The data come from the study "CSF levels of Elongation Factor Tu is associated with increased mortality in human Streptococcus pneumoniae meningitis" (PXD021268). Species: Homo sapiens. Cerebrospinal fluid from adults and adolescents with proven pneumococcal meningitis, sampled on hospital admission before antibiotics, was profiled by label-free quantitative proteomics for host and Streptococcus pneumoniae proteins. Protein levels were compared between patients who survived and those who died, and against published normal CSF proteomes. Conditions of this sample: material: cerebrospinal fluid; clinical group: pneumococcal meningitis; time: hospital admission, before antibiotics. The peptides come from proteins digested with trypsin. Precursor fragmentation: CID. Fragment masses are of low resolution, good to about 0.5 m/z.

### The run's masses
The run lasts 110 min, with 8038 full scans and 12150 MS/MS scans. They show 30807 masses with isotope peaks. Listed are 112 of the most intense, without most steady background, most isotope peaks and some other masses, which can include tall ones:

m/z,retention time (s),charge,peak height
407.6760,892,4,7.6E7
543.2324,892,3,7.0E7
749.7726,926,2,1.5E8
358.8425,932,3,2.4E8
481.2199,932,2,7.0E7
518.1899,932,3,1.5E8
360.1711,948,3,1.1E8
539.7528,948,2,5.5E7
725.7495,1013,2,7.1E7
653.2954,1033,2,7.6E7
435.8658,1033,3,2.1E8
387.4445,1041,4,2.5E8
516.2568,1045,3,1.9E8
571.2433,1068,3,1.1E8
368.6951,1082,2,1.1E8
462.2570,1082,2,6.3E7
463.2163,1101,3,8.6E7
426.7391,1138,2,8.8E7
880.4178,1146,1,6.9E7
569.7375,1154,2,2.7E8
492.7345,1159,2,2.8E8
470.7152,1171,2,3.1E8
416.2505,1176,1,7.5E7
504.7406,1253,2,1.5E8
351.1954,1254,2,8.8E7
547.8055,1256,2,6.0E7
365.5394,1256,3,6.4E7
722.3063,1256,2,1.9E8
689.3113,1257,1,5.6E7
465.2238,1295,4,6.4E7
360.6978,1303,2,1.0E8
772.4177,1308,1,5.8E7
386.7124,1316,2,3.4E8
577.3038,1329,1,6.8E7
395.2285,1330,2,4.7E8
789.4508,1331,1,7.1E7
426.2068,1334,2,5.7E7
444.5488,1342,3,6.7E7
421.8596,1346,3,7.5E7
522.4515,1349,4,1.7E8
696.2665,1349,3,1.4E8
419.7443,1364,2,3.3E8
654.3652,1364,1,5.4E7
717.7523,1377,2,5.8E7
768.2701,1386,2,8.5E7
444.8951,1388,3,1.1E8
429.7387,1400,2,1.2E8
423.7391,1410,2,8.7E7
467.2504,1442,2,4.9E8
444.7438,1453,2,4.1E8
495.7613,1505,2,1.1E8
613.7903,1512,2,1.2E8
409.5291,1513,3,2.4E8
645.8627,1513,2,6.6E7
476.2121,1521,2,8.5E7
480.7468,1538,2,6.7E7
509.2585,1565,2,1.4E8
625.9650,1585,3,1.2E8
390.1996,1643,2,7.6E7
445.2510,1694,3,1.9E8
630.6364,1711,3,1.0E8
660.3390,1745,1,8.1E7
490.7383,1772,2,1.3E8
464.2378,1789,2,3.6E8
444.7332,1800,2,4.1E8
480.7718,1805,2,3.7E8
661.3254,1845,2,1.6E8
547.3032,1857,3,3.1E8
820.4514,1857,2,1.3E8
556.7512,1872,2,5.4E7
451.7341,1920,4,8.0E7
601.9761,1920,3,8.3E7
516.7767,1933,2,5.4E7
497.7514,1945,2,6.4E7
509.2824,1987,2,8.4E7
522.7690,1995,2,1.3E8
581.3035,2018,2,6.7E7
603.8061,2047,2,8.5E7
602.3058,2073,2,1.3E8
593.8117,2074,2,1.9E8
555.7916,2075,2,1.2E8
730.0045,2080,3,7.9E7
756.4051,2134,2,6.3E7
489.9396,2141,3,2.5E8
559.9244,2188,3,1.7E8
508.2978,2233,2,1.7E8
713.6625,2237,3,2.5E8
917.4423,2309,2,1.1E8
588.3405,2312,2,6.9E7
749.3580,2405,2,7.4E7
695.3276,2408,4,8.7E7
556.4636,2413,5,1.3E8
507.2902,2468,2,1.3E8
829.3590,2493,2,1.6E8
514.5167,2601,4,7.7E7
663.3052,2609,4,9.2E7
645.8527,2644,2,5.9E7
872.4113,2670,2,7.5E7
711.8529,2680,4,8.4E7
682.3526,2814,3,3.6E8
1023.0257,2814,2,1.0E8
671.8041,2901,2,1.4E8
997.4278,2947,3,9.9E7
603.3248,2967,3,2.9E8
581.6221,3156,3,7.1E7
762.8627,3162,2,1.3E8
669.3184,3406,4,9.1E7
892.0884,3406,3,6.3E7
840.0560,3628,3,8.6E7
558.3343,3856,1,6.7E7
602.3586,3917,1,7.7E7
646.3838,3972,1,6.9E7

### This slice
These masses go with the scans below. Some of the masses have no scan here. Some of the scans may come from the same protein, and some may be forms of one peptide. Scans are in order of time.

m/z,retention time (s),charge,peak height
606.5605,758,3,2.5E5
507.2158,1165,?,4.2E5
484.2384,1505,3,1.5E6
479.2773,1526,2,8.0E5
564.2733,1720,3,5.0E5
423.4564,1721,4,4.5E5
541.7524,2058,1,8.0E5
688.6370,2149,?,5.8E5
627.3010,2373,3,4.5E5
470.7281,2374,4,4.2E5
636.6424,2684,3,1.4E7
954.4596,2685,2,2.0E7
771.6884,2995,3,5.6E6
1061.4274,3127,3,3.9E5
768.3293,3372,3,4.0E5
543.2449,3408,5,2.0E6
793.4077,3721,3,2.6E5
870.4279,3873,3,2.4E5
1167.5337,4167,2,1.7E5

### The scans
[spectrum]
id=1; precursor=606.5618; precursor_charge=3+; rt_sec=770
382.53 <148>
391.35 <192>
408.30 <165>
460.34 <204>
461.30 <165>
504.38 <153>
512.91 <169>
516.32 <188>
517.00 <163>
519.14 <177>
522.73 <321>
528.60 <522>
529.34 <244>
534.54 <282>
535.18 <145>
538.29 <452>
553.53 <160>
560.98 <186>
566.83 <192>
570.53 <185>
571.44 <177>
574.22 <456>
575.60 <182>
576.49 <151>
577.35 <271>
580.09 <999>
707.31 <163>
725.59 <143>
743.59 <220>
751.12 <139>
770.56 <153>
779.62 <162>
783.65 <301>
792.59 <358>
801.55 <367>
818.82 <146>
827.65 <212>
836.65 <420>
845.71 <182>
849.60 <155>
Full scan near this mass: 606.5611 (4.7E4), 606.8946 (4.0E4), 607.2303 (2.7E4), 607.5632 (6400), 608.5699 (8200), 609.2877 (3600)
Assignment: unknown

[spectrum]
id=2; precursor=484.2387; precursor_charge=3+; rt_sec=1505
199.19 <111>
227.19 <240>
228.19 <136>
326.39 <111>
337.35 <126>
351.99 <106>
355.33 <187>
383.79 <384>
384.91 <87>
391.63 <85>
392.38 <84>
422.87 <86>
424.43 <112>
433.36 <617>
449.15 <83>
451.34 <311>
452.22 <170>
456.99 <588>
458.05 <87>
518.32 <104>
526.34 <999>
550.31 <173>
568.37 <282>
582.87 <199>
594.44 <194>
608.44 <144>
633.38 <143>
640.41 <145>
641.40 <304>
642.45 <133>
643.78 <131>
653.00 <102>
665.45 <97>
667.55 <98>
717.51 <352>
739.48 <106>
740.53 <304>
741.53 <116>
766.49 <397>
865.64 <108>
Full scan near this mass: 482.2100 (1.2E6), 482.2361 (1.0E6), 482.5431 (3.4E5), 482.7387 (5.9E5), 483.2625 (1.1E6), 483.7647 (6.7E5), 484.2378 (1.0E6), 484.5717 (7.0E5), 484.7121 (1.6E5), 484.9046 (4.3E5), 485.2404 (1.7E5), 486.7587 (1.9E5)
Assignment: QGTLSVVTM(+15.99)YHAK
How sure: confident
Source protein: Complement C3 (C3, P01024)
Assigned peaks: 355.33 -> y3, 383.79 -> y6++, 422.87 -> y11+++, 433.36 -> y7++, 518.32 -> y4, 526.34 -> y9++, 582.87 -> y10++, 608.44 -> b11-H2O++, 633.38 -> y11++, 643.78 -> b12-H2O++, 653.00 -> b12++ or y12-H2O++, 665.45 -> y5, 766.49 -> y6

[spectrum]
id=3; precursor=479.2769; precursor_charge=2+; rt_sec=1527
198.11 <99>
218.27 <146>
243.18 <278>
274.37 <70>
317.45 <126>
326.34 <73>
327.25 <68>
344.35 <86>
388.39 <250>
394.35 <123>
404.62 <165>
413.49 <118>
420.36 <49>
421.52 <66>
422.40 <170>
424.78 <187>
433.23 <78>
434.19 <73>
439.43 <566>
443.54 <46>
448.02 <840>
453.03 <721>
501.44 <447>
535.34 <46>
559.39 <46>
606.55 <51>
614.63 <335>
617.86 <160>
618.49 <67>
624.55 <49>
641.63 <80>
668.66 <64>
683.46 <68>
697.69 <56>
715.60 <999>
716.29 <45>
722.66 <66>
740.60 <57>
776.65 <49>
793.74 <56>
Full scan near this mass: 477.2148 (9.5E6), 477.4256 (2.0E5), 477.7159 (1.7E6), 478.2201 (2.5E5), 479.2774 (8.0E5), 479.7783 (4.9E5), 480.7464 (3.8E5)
Assignment: (+57.02)-GQTLLAVAK
How sure: likely
Source protein: Leucine-rich alpha-2-glycoprotein (LRG1, P02750), if the peptide is right
Assigned peaks: 218.27 -> y2, 243.18 -> b2, 317.45 -> y3, 326.34 -> b3-H2O, 344.35 -> b3, 388.39 -> y4, 413.49 -> y8-H2O++, 422.40 -> y8++, 439.43 -> b4-H2O, 501.44 -> y5, 614.63 -> y6, 624.55 -> b6-NH3, 697.69 -> y7-H2O, 715.60 -> y7, 722.66 -> b7-H2O, 740.60 -> b7

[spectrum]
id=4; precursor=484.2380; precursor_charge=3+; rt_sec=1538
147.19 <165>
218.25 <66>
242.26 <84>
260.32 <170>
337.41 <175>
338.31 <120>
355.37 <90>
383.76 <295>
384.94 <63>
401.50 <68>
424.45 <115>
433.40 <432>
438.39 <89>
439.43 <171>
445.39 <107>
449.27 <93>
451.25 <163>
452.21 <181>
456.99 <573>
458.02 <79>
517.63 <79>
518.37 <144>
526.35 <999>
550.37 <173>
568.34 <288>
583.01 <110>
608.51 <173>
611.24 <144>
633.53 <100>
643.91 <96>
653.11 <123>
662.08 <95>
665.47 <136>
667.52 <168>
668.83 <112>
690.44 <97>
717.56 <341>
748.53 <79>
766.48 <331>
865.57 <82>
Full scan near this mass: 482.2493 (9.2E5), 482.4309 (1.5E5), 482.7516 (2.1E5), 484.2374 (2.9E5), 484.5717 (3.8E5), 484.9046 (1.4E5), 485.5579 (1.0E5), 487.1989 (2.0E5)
The same precursor as scan 2. Shared peaks include that scan's y4, y5, y6, y6++, y7++, y9++, y10++ and y11++.
Assignment: QGTLSVVTM(+15.99)YHAK
How sure: confident
Source protein: Complement C3 (C3, P01024)
Assigned peaks: 147.19 -> y1, 218.25 -> y2, 355.37 -> y3, 383.76 -> y6++, 424.45 -> y7-H2O++, 433.40 -> y7++, 517.63 -> y9-H2O++, 518.37 -> y4, 526.35 -> y9++, 583.01 -> y10++, 608.51 -> b11-H2O++, 633.53 -> y11++, 643.91 -> b12-H2O++, 653.11 -> b12++ or y12-H2O++, 662.08 -> y12++, 665.47 -> y5, 748.53 -> y6-H2O, 766.48 -> y6, 865.57 -> y7

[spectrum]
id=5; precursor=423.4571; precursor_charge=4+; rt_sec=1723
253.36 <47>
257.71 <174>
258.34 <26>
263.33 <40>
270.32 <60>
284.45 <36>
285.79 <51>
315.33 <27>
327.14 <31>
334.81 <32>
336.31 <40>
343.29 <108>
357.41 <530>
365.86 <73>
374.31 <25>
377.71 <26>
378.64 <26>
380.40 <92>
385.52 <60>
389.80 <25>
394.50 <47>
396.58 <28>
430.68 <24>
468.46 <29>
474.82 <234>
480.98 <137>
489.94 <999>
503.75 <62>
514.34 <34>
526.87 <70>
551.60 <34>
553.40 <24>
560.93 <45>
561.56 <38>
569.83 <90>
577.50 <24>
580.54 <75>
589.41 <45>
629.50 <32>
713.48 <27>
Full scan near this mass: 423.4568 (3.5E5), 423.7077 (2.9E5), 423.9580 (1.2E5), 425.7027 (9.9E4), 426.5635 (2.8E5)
Assignment: LRPWC(+57.02)FTTDPNKR
How sure: confident
Source protein: Plasminogen (PLG, P00747)
Assigned peaks: 257.71 -> y4++, 270.32 -> b2, 357.41 -> b5++, 365.86 -> y6++, 380.40 -> y9+++, 474.82 -> y11+++, 480.98 -> y8-H2O++ or b7++, 489.94 -> y8++, 514.34 -> y4, 553.40 -> b4, 569.83 -> y9++

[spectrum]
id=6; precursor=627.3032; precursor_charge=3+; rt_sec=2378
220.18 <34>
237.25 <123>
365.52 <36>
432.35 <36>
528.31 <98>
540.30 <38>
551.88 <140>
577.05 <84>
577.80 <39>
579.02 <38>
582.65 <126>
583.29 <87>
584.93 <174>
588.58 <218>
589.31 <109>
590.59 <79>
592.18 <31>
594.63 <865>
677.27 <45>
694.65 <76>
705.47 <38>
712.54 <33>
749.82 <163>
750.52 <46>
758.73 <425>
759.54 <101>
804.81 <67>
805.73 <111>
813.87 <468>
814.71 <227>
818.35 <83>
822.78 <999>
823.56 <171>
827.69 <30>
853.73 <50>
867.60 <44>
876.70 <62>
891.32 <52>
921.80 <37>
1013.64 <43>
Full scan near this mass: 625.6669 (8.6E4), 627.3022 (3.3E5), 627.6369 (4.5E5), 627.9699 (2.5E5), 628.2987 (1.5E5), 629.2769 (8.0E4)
Assignment: VHQYFNVELIQPGAVK with a calcium ion in place of two protons (+37.947 Da); the site is not settled
How sure: probable
Source protein: Complement C3 (C3, P01024)
Assigned peaks: 237.25 -> b2, 528.31 -> b4 or b8++, 584.93 -> b9++, 594.63 -> y15+++, 705.47 -> b11++, 712.54 -> y7, 749.82 -> y13-NH3++ or y13-H2O++, 758.73 -> y13++, 813.87 -> y14-H2O++ or y14-NH3++, 818.35 -> b14++, 822.78 -> y14++, 867.60 -> b15++

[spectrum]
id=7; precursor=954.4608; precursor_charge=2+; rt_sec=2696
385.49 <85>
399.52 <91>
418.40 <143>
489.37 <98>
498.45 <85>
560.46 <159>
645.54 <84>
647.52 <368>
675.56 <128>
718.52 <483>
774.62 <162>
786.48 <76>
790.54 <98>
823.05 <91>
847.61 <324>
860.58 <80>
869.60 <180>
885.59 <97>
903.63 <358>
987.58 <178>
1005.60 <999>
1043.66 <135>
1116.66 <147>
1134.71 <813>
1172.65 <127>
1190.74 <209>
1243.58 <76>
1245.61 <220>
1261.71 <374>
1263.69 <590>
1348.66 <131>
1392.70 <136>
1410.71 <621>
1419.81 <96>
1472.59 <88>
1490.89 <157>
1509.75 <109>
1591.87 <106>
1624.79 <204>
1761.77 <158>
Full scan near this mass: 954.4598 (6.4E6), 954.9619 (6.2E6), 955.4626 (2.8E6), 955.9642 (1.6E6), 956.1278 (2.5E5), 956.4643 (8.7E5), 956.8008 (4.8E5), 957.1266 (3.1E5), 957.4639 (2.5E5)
Assignment: AVLDVFEEGTEASAATAVK
How sure: confident
Source protein: Alpha-1-antichymotrypsin (SERPINA3, P01011)
Assigned peaks: 399.52 -> b4, 418.40 -> y4, 489.37 -> y5, 498.45 -> b5, 560.46 -> y6, 645.54 -> b6, 647.52 -> y7, 718.52 -> y8, 774.62 -> b7, 847.61 -> y9, 860.58 -> y17-H2O++, 869.60 -> y17++, 885.59 -> b8-H2O, 903.63 -> b8, 987.58 -> y11-H2O, 1005.60 -> y11, 1043.66 -> b10-H2O, 1116.66 -> y12-H2O, 1134.71 -> y12, 1172.65 -> b11-H2O, 1190.74 -> b11, 1243.58 -> b12-H2O, 1245.61 -> y13-H2O, 1261.71 -> b12, 1263.69 -> y13, 1348.66 -> b13, 1392.70 -> y14-H2O, 1410.71 -> y14, 1419.81 -> b14, 1490.89 -> b15, 1509.75 -> y15, 1591.87 -> b16, 1624.79 -> y16

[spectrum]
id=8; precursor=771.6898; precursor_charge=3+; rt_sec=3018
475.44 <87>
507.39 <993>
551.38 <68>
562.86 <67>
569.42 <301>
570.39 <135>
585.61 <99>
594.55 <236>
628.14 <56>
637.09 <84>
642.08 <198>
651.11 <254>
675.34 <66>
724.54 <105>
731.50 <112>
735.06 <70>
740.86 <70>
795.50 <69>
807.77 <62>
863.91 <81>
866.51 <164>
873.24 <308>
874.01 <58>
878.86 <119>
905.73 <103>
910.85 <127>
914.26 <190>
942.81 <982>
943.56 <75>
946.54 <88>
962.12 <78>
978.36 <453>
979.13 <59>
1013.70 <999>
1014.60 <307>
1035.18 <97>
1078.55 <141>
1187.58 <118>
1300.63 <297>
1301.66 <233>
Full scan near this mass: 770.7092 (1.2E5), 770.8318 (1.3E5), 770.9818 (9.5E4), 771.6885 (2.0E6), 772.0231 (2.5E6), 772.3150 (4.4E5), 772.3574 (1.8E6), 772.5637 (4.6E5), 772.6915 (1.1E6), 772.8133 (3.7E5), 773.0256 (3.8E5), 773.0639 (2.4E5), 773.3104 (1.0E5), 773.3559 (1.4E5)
Assignment: GTEAAGAMFLEAIPM(+15.99)SIPPEVK + a potassium ion in place of a proton (+37.956 Da) (site open)
How sure: possible
Source protein: Alpha-1-antitrypsin (SERPINA1, P01009), if the peptide is right
Assigned peaks: 475.44 -> b10++, 507.39 -> y9++, 551.38 -> y5-H2O, 569.42 -> y5, 570.39 -> y5 iso1, 594.55 -> b12++, 642.08 -> b13-H2O++, 651.11 -> b13++, 863.91 -> b17-H2O++, 873.24 -> b17++, 878.86 -> y15++, 914.26 -> y16++, 942.81 -> y17++, 978.36 -> y18++, 1013.70 -> y9 or y19++, 1187.58 -> b12, 1300.63 -> b13, 1301.66 -> b13 iso1

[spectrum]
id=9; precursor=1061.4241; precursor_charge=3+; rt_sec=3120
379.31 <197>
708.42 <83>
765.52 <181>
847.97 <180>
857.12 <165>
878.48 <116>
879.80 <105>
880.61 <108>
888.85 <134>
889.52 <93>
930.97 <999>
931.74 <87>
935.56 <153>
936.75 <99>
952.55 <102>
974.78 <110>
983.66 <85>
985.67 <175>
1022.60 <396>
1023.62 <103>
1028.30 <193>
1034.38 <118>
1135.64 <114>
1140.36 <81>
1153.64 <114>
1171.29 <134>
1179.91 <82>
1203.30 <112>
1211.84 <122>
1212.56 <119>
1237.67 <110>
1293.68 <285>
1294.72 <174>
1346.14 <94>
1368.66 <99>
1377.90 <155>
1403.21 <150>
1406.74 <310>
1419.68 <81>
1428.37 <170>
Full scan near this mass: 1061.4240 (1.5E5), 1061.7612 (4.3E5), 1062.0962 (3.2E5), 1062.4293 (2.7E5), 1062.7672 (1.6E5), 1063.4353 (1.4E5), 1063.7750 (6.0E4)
Assignment: EVVTSEDGSDC(+57.02)PEAM(+15.99)DLGTLSGIGTLDGFR with a calcium ion in place of two protons (+37.947 Da) (unlocalised)
How sure: possible
Source protein: Fibrinogen alpha chain (FGA, P02671), if the peptide is right
Assigned peaks: 379.31 -> y3, 708.42 -> y6, 765.52 -> y7, 878.48 -> y8, 879.80 -> b16-H2O++, 888.85 -> b16++, 935.56 -> y9, 936.75 -> y9 iso1, 983.66 -> y19++, 1022.60 -> y10, 1023.62 -> y10 iso1, 1135.64 -> y11, 1140.36 -> y21++, 1293.68 -> y13, 1294.72 -> y13 iso1, 1368.66 -> y26-H2O++, 1377.90 -> y26++, 1406.74 -> y14, 1428.37 -> y27++

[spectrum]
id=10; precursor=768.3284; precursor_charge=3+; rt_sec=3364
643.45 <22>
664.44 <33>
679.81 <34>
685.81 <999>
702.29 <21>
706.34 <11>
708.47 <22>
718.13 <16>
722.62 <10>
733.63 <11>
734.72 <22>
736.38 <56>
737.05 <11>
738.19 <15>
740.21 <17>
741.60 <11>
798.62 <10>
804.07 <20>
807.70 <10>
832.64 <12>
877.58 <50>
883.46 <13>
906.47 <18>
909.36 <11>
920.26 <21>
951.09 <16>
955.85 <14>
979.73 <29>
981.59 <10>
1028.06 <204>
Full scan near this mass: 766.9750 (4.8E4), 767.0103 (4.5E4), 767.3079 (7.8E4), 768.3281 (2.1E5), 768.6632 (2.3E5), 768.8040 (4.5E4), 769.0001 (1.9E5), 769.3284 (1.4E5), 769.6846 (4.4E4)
Assignment: TFPGFFSPM(+15.99)LGEFVSETESR, carrying a sodium ion in place of a proton (+21.982 Da) at an undetermined site
How sure: possible
Source protein: Fibrinogen alpha chain (FGA, P02671), if the peptide is right
Assigned peaks: 643.45 -> y5, 664.44 -> b12++, 804.07 -> y14++, 877.58 -> y15++, 979.73 -> y17++, 1028.06 -> y18++

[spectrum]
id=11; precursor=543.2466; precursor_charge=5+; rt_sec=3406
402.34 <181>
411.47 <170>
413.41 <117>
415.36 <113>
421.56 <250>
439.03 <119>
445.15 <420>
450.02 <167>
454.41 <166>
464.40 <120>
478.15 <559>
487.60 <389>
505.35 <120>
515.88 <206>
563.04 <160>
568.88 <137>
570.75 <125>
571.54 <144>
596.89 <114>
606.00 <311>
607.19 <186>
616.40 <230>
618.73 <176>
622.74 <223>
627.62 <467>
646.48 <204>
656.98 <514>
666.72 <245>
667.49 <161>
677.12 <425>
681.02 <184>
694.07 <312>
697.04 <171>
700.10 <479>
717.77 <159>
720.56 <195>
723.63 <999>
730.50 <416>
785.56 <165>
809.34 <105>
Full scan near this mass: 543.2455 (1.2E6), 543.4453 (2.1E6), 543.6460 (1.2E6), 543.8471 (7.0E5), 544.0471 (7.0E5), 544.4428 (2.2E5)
Assignment: RMPC(+57.02)AEDYLSVVLNQLC(+57.02)VLHEK plus a potassium ion in place of a proton (+37.956 Da), site not determined
How sure: possible
Source protein: Albumin (ALB, P02768), if the peptide is right
Assigned peaks: 413.41 -> y3, 606.00 -> y15+++, 616.40 -> b5, 627.62 -> y10++, 677.12 -> y11++, 681.02 -> b11++, 723.63 -> y18+++, 730.50 -> b12++, 785.56 -> y6

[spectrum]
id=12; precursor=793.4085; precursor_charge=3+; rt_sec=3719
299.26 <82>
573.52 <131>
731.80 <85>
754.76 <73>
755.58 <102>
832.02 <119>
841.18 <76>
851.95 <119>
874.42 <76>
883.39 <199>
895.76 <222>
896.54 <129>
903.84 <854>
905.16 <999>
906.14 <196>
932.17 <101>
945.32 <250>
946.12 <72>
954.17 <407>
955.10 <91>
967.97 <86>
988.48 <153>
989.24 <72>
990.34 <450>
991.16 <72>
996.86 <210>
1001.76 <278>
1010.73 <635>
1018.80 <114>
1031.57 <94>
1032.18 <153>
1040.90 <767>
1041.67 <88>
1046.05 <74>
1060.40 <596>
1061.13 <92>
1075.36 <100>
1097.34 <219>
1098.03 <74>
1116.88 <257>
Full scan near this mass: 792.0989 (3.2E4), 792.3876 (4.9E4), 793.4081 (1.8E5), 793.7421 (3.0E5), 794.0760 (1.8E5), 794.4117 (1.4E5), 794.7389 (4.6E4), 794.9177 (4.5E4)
Assignment: NALTGLPPGLFQASATLDTLVLK plus a calcium ion in place of two protons (+37.947 Da), site not determined
How sure: possible
Source protein: Leucine-rich alpha-2-glycoprotein (LRG1, P02750), if the peptide is right
Assigned peaks: 299.26 -> b3, 573.52 -> y5, 903.84 -> b18++, 905.16 -> y17++, 954.17 -> b19++, 990.34 -> y19++, 1001.76 -> b20-H2O++, 1010.73 -> b20++, 1031.57 -> y20-H2O++, 1040.90 -> y20++, 1060.40 -> b21++, 1097.34 -> y21++, 1116.88 -> b22++

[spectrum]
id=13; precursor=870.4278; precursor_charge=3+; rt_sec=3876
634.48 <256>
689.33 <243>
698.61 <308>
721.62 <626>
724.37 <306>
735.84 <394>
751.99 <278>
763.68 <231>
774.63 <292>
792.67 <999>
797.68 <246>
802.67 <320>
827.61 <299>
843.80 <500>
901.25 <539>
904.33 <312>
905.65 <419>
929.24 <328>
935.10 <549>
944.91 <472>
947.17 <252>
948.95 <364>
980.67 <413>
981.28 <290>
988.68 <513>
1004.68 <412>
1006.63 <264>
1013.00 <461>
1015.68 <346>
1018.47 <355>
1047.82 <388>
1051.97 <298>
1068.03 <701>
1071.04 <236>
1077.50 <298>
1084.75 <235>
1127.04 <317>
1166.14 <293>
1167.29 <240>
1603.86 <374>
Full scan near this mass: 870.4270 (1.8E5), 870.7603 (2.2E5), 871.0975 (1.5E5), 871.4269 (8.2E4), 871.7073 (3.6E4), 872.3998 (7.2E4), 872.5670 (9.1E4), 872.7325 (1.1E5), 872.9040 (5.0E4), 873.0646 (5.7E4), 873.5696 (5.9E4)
Assignment: YIYGKPVQGVAYVRFGLLDEDGK + a sodium ion in place of a proton (+21.982 Da) (site open)
How sure: unlikely
Source protein: Complement C4-B (C4B, P0C0L5) (or a close relative), if the peptide is right
Assigned peaks: 698.61 -> y6, 724.37 -> y20+++, 802.67 -> y14++, 944.91 -> y17++, 988.68 -> b9-H2O, 1006.63 -> b9, 1013.00 -> b18++, 1015.68 -> y9, 1071.04 -> b19++, 1603.86 -> y14

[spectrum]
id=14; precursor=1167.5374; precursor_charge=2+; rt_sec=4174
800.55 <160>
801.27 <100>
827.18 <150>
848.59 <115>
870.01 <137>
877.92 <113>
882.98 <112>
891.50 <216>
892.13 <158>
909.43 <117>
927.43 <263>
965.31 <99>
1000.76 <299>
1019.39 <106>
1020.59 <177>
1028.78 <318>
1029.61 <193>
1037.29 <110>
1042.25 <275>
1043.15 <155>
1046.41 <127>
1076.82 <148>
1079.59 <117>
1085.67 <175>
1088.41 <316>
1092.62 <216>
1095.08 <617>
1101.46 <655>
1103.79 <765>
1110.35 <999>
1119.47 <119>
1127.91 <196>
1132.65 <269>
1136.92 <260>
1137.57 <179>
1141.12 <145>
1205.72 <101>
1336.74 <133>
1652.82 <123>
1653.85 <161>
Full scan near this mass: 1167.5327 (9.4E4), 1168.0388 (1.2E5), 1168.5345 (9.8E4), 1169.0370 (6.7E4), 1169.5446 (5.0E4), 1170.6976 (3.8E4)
Assignment: not identified

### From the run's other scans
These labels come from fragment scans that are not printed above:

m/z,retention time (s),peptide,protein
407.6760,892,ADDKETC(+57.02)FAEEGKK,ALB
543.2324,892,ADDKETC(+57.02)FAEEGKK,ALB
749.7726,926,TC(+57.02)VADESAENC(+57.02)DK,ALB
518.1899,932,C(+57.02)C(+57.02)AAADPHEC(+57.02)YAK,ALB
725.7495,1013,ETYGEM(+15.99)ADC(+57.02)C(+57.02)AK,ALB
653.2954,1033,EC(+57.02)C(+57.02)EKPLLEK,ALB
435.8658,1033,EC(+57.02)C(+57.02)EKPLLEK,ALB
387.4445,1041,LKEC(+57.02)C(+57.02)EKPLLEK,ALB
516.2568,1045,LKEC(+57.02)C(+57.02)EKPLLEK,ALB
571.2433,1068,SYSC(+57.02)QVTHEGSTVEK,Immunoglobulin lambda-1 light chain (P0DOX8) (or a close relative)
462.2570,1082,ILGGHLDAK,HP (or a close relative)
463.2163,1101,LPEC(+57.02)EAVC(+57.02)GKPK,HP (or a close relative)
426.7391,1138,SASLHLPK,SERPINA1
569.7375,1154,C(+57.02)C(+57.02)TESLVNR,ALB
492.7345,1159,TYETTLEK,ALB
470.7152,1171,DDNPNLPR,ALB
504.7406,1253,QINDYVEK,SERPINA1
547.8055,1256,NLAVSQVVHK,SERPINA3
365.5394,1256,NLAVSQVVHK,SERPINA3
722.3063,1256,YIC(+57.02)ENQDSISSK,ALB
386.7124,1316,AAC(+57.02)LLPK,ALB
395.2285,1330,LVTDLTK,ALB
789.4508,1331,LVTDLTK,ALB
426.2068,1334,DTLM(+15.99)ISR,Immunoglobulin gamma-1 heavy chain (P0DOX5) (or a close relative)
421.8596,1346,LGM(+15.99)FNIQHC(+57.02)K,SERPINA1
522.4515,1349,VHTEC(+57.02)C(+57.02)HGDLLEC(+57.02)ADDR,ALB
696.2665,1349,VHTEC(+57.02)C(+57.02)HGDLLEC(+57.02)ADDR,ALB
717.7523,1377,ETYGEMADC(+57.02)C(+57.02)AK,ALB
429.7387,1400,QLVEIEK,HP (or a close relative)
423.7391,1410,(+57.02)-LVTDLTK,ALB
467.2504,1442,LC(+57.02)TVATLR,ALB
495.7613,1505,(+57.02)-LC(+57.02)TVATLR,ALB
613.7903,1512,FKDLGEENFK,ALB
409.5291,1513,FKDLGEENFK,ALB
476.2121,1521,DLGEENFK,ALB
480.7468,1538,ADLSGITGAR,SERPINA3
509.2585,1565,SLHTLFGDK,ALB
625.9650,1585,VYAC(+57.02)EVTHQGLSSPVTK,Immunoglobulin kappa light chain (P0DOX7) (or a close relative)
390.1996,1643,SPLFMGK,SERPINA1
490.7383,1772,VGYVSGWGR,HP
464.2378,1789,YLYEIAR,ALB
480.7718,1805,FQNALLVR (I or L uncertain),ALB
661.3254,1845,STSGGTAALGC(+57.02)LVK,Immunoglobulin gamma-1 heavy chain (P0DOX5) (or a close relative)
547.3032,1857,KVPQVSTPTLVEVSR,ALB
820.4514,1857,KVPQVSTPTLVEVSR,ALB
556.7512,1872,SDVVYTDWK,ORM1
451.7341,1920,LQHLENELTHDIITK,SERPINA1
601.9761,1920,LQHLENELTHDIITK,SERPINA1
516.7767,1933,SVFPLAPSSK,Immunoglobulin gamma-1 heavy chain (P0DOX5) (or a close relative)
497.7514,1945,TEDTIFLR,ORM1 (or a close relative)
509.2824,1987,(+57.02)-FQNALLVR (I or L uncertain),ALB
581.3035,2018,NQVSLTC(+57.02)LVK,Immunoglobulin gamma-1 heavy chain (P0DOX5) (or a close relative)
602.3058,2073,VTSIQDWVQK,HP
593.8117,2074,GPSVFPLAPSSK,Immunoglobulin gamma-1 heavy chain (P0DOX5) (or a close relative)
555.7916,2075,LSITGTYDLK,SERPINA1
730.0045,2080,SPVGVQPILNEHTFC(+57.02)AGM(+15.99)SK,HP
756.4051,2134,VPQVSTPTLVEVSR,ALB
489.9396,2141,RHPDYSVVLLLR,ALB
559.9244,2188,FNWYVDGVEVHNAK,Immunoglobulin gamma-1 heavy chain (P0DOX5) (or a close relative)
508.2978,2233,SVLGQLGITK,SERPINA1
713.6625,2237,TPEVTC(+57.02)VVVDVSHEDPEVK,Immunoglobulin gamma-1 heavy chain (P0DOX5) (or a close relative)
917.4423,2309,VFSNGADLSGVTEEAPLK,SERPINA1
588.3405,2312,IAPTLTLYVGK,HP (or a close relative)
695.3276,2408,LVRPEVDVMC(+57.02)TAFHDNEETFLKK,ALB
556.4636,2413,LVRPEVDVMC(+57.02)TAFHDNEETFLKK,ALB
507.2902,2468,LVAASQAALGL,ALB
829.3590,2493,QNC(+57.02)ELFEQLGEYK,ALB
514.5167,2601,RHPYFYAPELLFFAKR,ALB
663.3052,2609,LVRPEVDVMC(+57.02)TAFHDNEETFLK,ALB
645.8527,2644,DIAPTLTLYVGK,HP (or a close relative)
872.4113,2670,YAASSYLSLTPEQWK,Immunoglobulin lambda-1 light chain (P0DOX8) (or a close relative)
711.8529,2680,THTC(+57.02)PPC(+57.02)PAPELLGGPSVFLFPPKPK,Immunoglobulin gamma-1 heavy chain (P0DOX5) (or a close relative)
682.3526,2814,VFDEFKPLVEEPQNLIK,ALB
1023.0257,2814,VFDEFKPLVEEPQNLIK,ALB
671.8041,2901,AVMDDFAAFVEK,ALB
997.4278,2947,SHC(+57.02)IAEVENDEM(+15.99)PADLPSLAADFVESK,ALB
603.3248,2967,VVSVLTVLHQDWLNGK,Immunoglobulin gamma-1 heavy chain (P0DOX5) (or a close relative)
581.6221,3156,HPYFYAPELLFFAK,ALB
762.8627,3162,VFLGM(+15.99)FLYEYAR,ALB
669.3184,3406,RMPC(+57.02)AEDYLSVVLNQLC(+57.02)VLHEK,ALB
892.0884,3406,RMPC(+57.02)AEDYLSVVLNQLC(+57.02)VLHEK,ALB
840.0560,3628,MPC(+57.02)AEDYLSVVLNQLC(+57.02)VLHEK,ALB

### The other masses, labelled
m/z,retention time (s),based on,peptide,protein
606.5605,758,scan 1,not assigned,-
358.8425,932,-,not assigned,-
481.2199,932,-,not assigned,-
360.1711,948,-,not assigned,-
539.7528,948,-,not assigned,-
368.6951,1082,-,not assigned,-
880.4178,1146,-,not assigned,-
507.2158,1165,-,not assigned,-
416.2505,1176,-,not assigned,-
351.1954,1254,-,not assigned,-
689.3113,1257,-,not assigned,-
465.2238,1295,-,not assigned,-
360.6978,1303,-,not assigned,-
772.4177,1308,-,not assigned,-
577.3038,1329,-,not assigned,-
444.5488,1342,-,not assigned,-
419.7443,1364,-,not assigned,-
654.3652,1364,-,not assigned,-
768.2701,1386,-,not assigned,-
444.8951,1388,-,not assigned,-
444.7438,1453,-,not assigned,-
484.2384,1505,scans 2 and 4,QGTLSVVTM(+15.99)YHAK,C3
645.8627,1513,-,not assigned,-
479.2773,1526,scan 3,(+57.02)-GQTLLAVAK (uncertain),"LRG1, if the peptide is right"
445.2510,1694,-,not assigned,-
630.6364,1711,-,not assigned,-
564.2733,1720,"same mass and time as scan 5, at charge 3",LRPWC(+57.02)FTTDPNKR,PLG
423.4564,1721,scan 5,LRPWC(+57.02)FTTDPNKR,PLG
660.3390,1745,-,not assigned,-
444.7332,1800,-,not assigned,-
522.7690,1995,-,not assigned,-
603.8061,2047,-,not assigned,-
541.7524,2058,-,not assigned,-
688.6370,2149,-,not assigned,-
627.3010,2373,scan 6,VHQYFNVELIQPGAVK + a calcium ion in place of two protons (+37.947 Da) (site open),C3
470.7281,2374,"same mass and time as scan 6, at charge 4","VHQYFNVELIQPGAVK, carrying a calcium ion in place of two protons (+37.947 Da) at an undetermined site",C3
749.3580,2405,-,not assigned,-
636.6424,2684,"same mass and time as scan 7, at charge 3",AVLDVFEEGTEASAATAVK,SERPINA3
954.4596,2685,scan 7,AVLDVFEEGTEASAATAVK,SERPINA3
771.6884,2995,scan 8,"GTEAAGAMFLEAIPM(+15.99)SIPPEVK plus a potassium ion in place of a proton (+37.956 Da), site not determined (only a guess)","SERPINA1, if the peptide is right"
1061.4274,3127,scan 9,"EVVTSEDGSDC(+57.02)PEAM(+15.99)DLGTLSGIGTLDGFR and a calcium ion in place of two protons (+37.947 Da), position not fixed by the fragments (only a guess)","FGA, if the peptide is right"
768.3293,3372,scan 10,TFPGFFSPM(+15.99)LGEFVSETESR + a sodium ion in place of a proton (+21.982 Da) (site open) (only a guess),"FGA, if the peptide is right"
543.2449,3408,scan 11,"RMPC(+57.02)AEDYLSVVLNQLC(+57.02)VLHEK and a potassium ion in place of a proton (+37.956 Da), position not fixed by the fragments (only a guess)","ALB, if the peptide is right"
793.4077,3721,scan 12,NALTGLPPGLFQASATLDTLVLK + a calcium ion in place of two protons (+37.947 Da) (site open) (only a guess),"LRG1, if the peptide is right"
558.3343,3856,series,"probably an ethoxylated polymer, in a series with steps of C2H4O",-
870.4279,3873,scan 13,"YIYGKPVQGVAYVRFGLLDEDGK, carrying a sodium ion in place of a proton (+21.982 Da) at an undetermined site (only a guess)","C4B (or a close relative), if the peptide is right"
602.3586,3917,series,"probably an ethoxylated polymer, in a series with steps of C2H4O",-
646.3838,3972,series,"probably an ethoxylated polymer, in a series with steps of C2H4O",-
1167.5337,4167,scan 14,not assigned,-

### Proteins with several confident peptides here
- Scans 2, 4 and 6: 2 peptides of Complement C3 (C3, P01024). These scans cover residues 1339-1351 and 1463-1478 of its 1663 residues.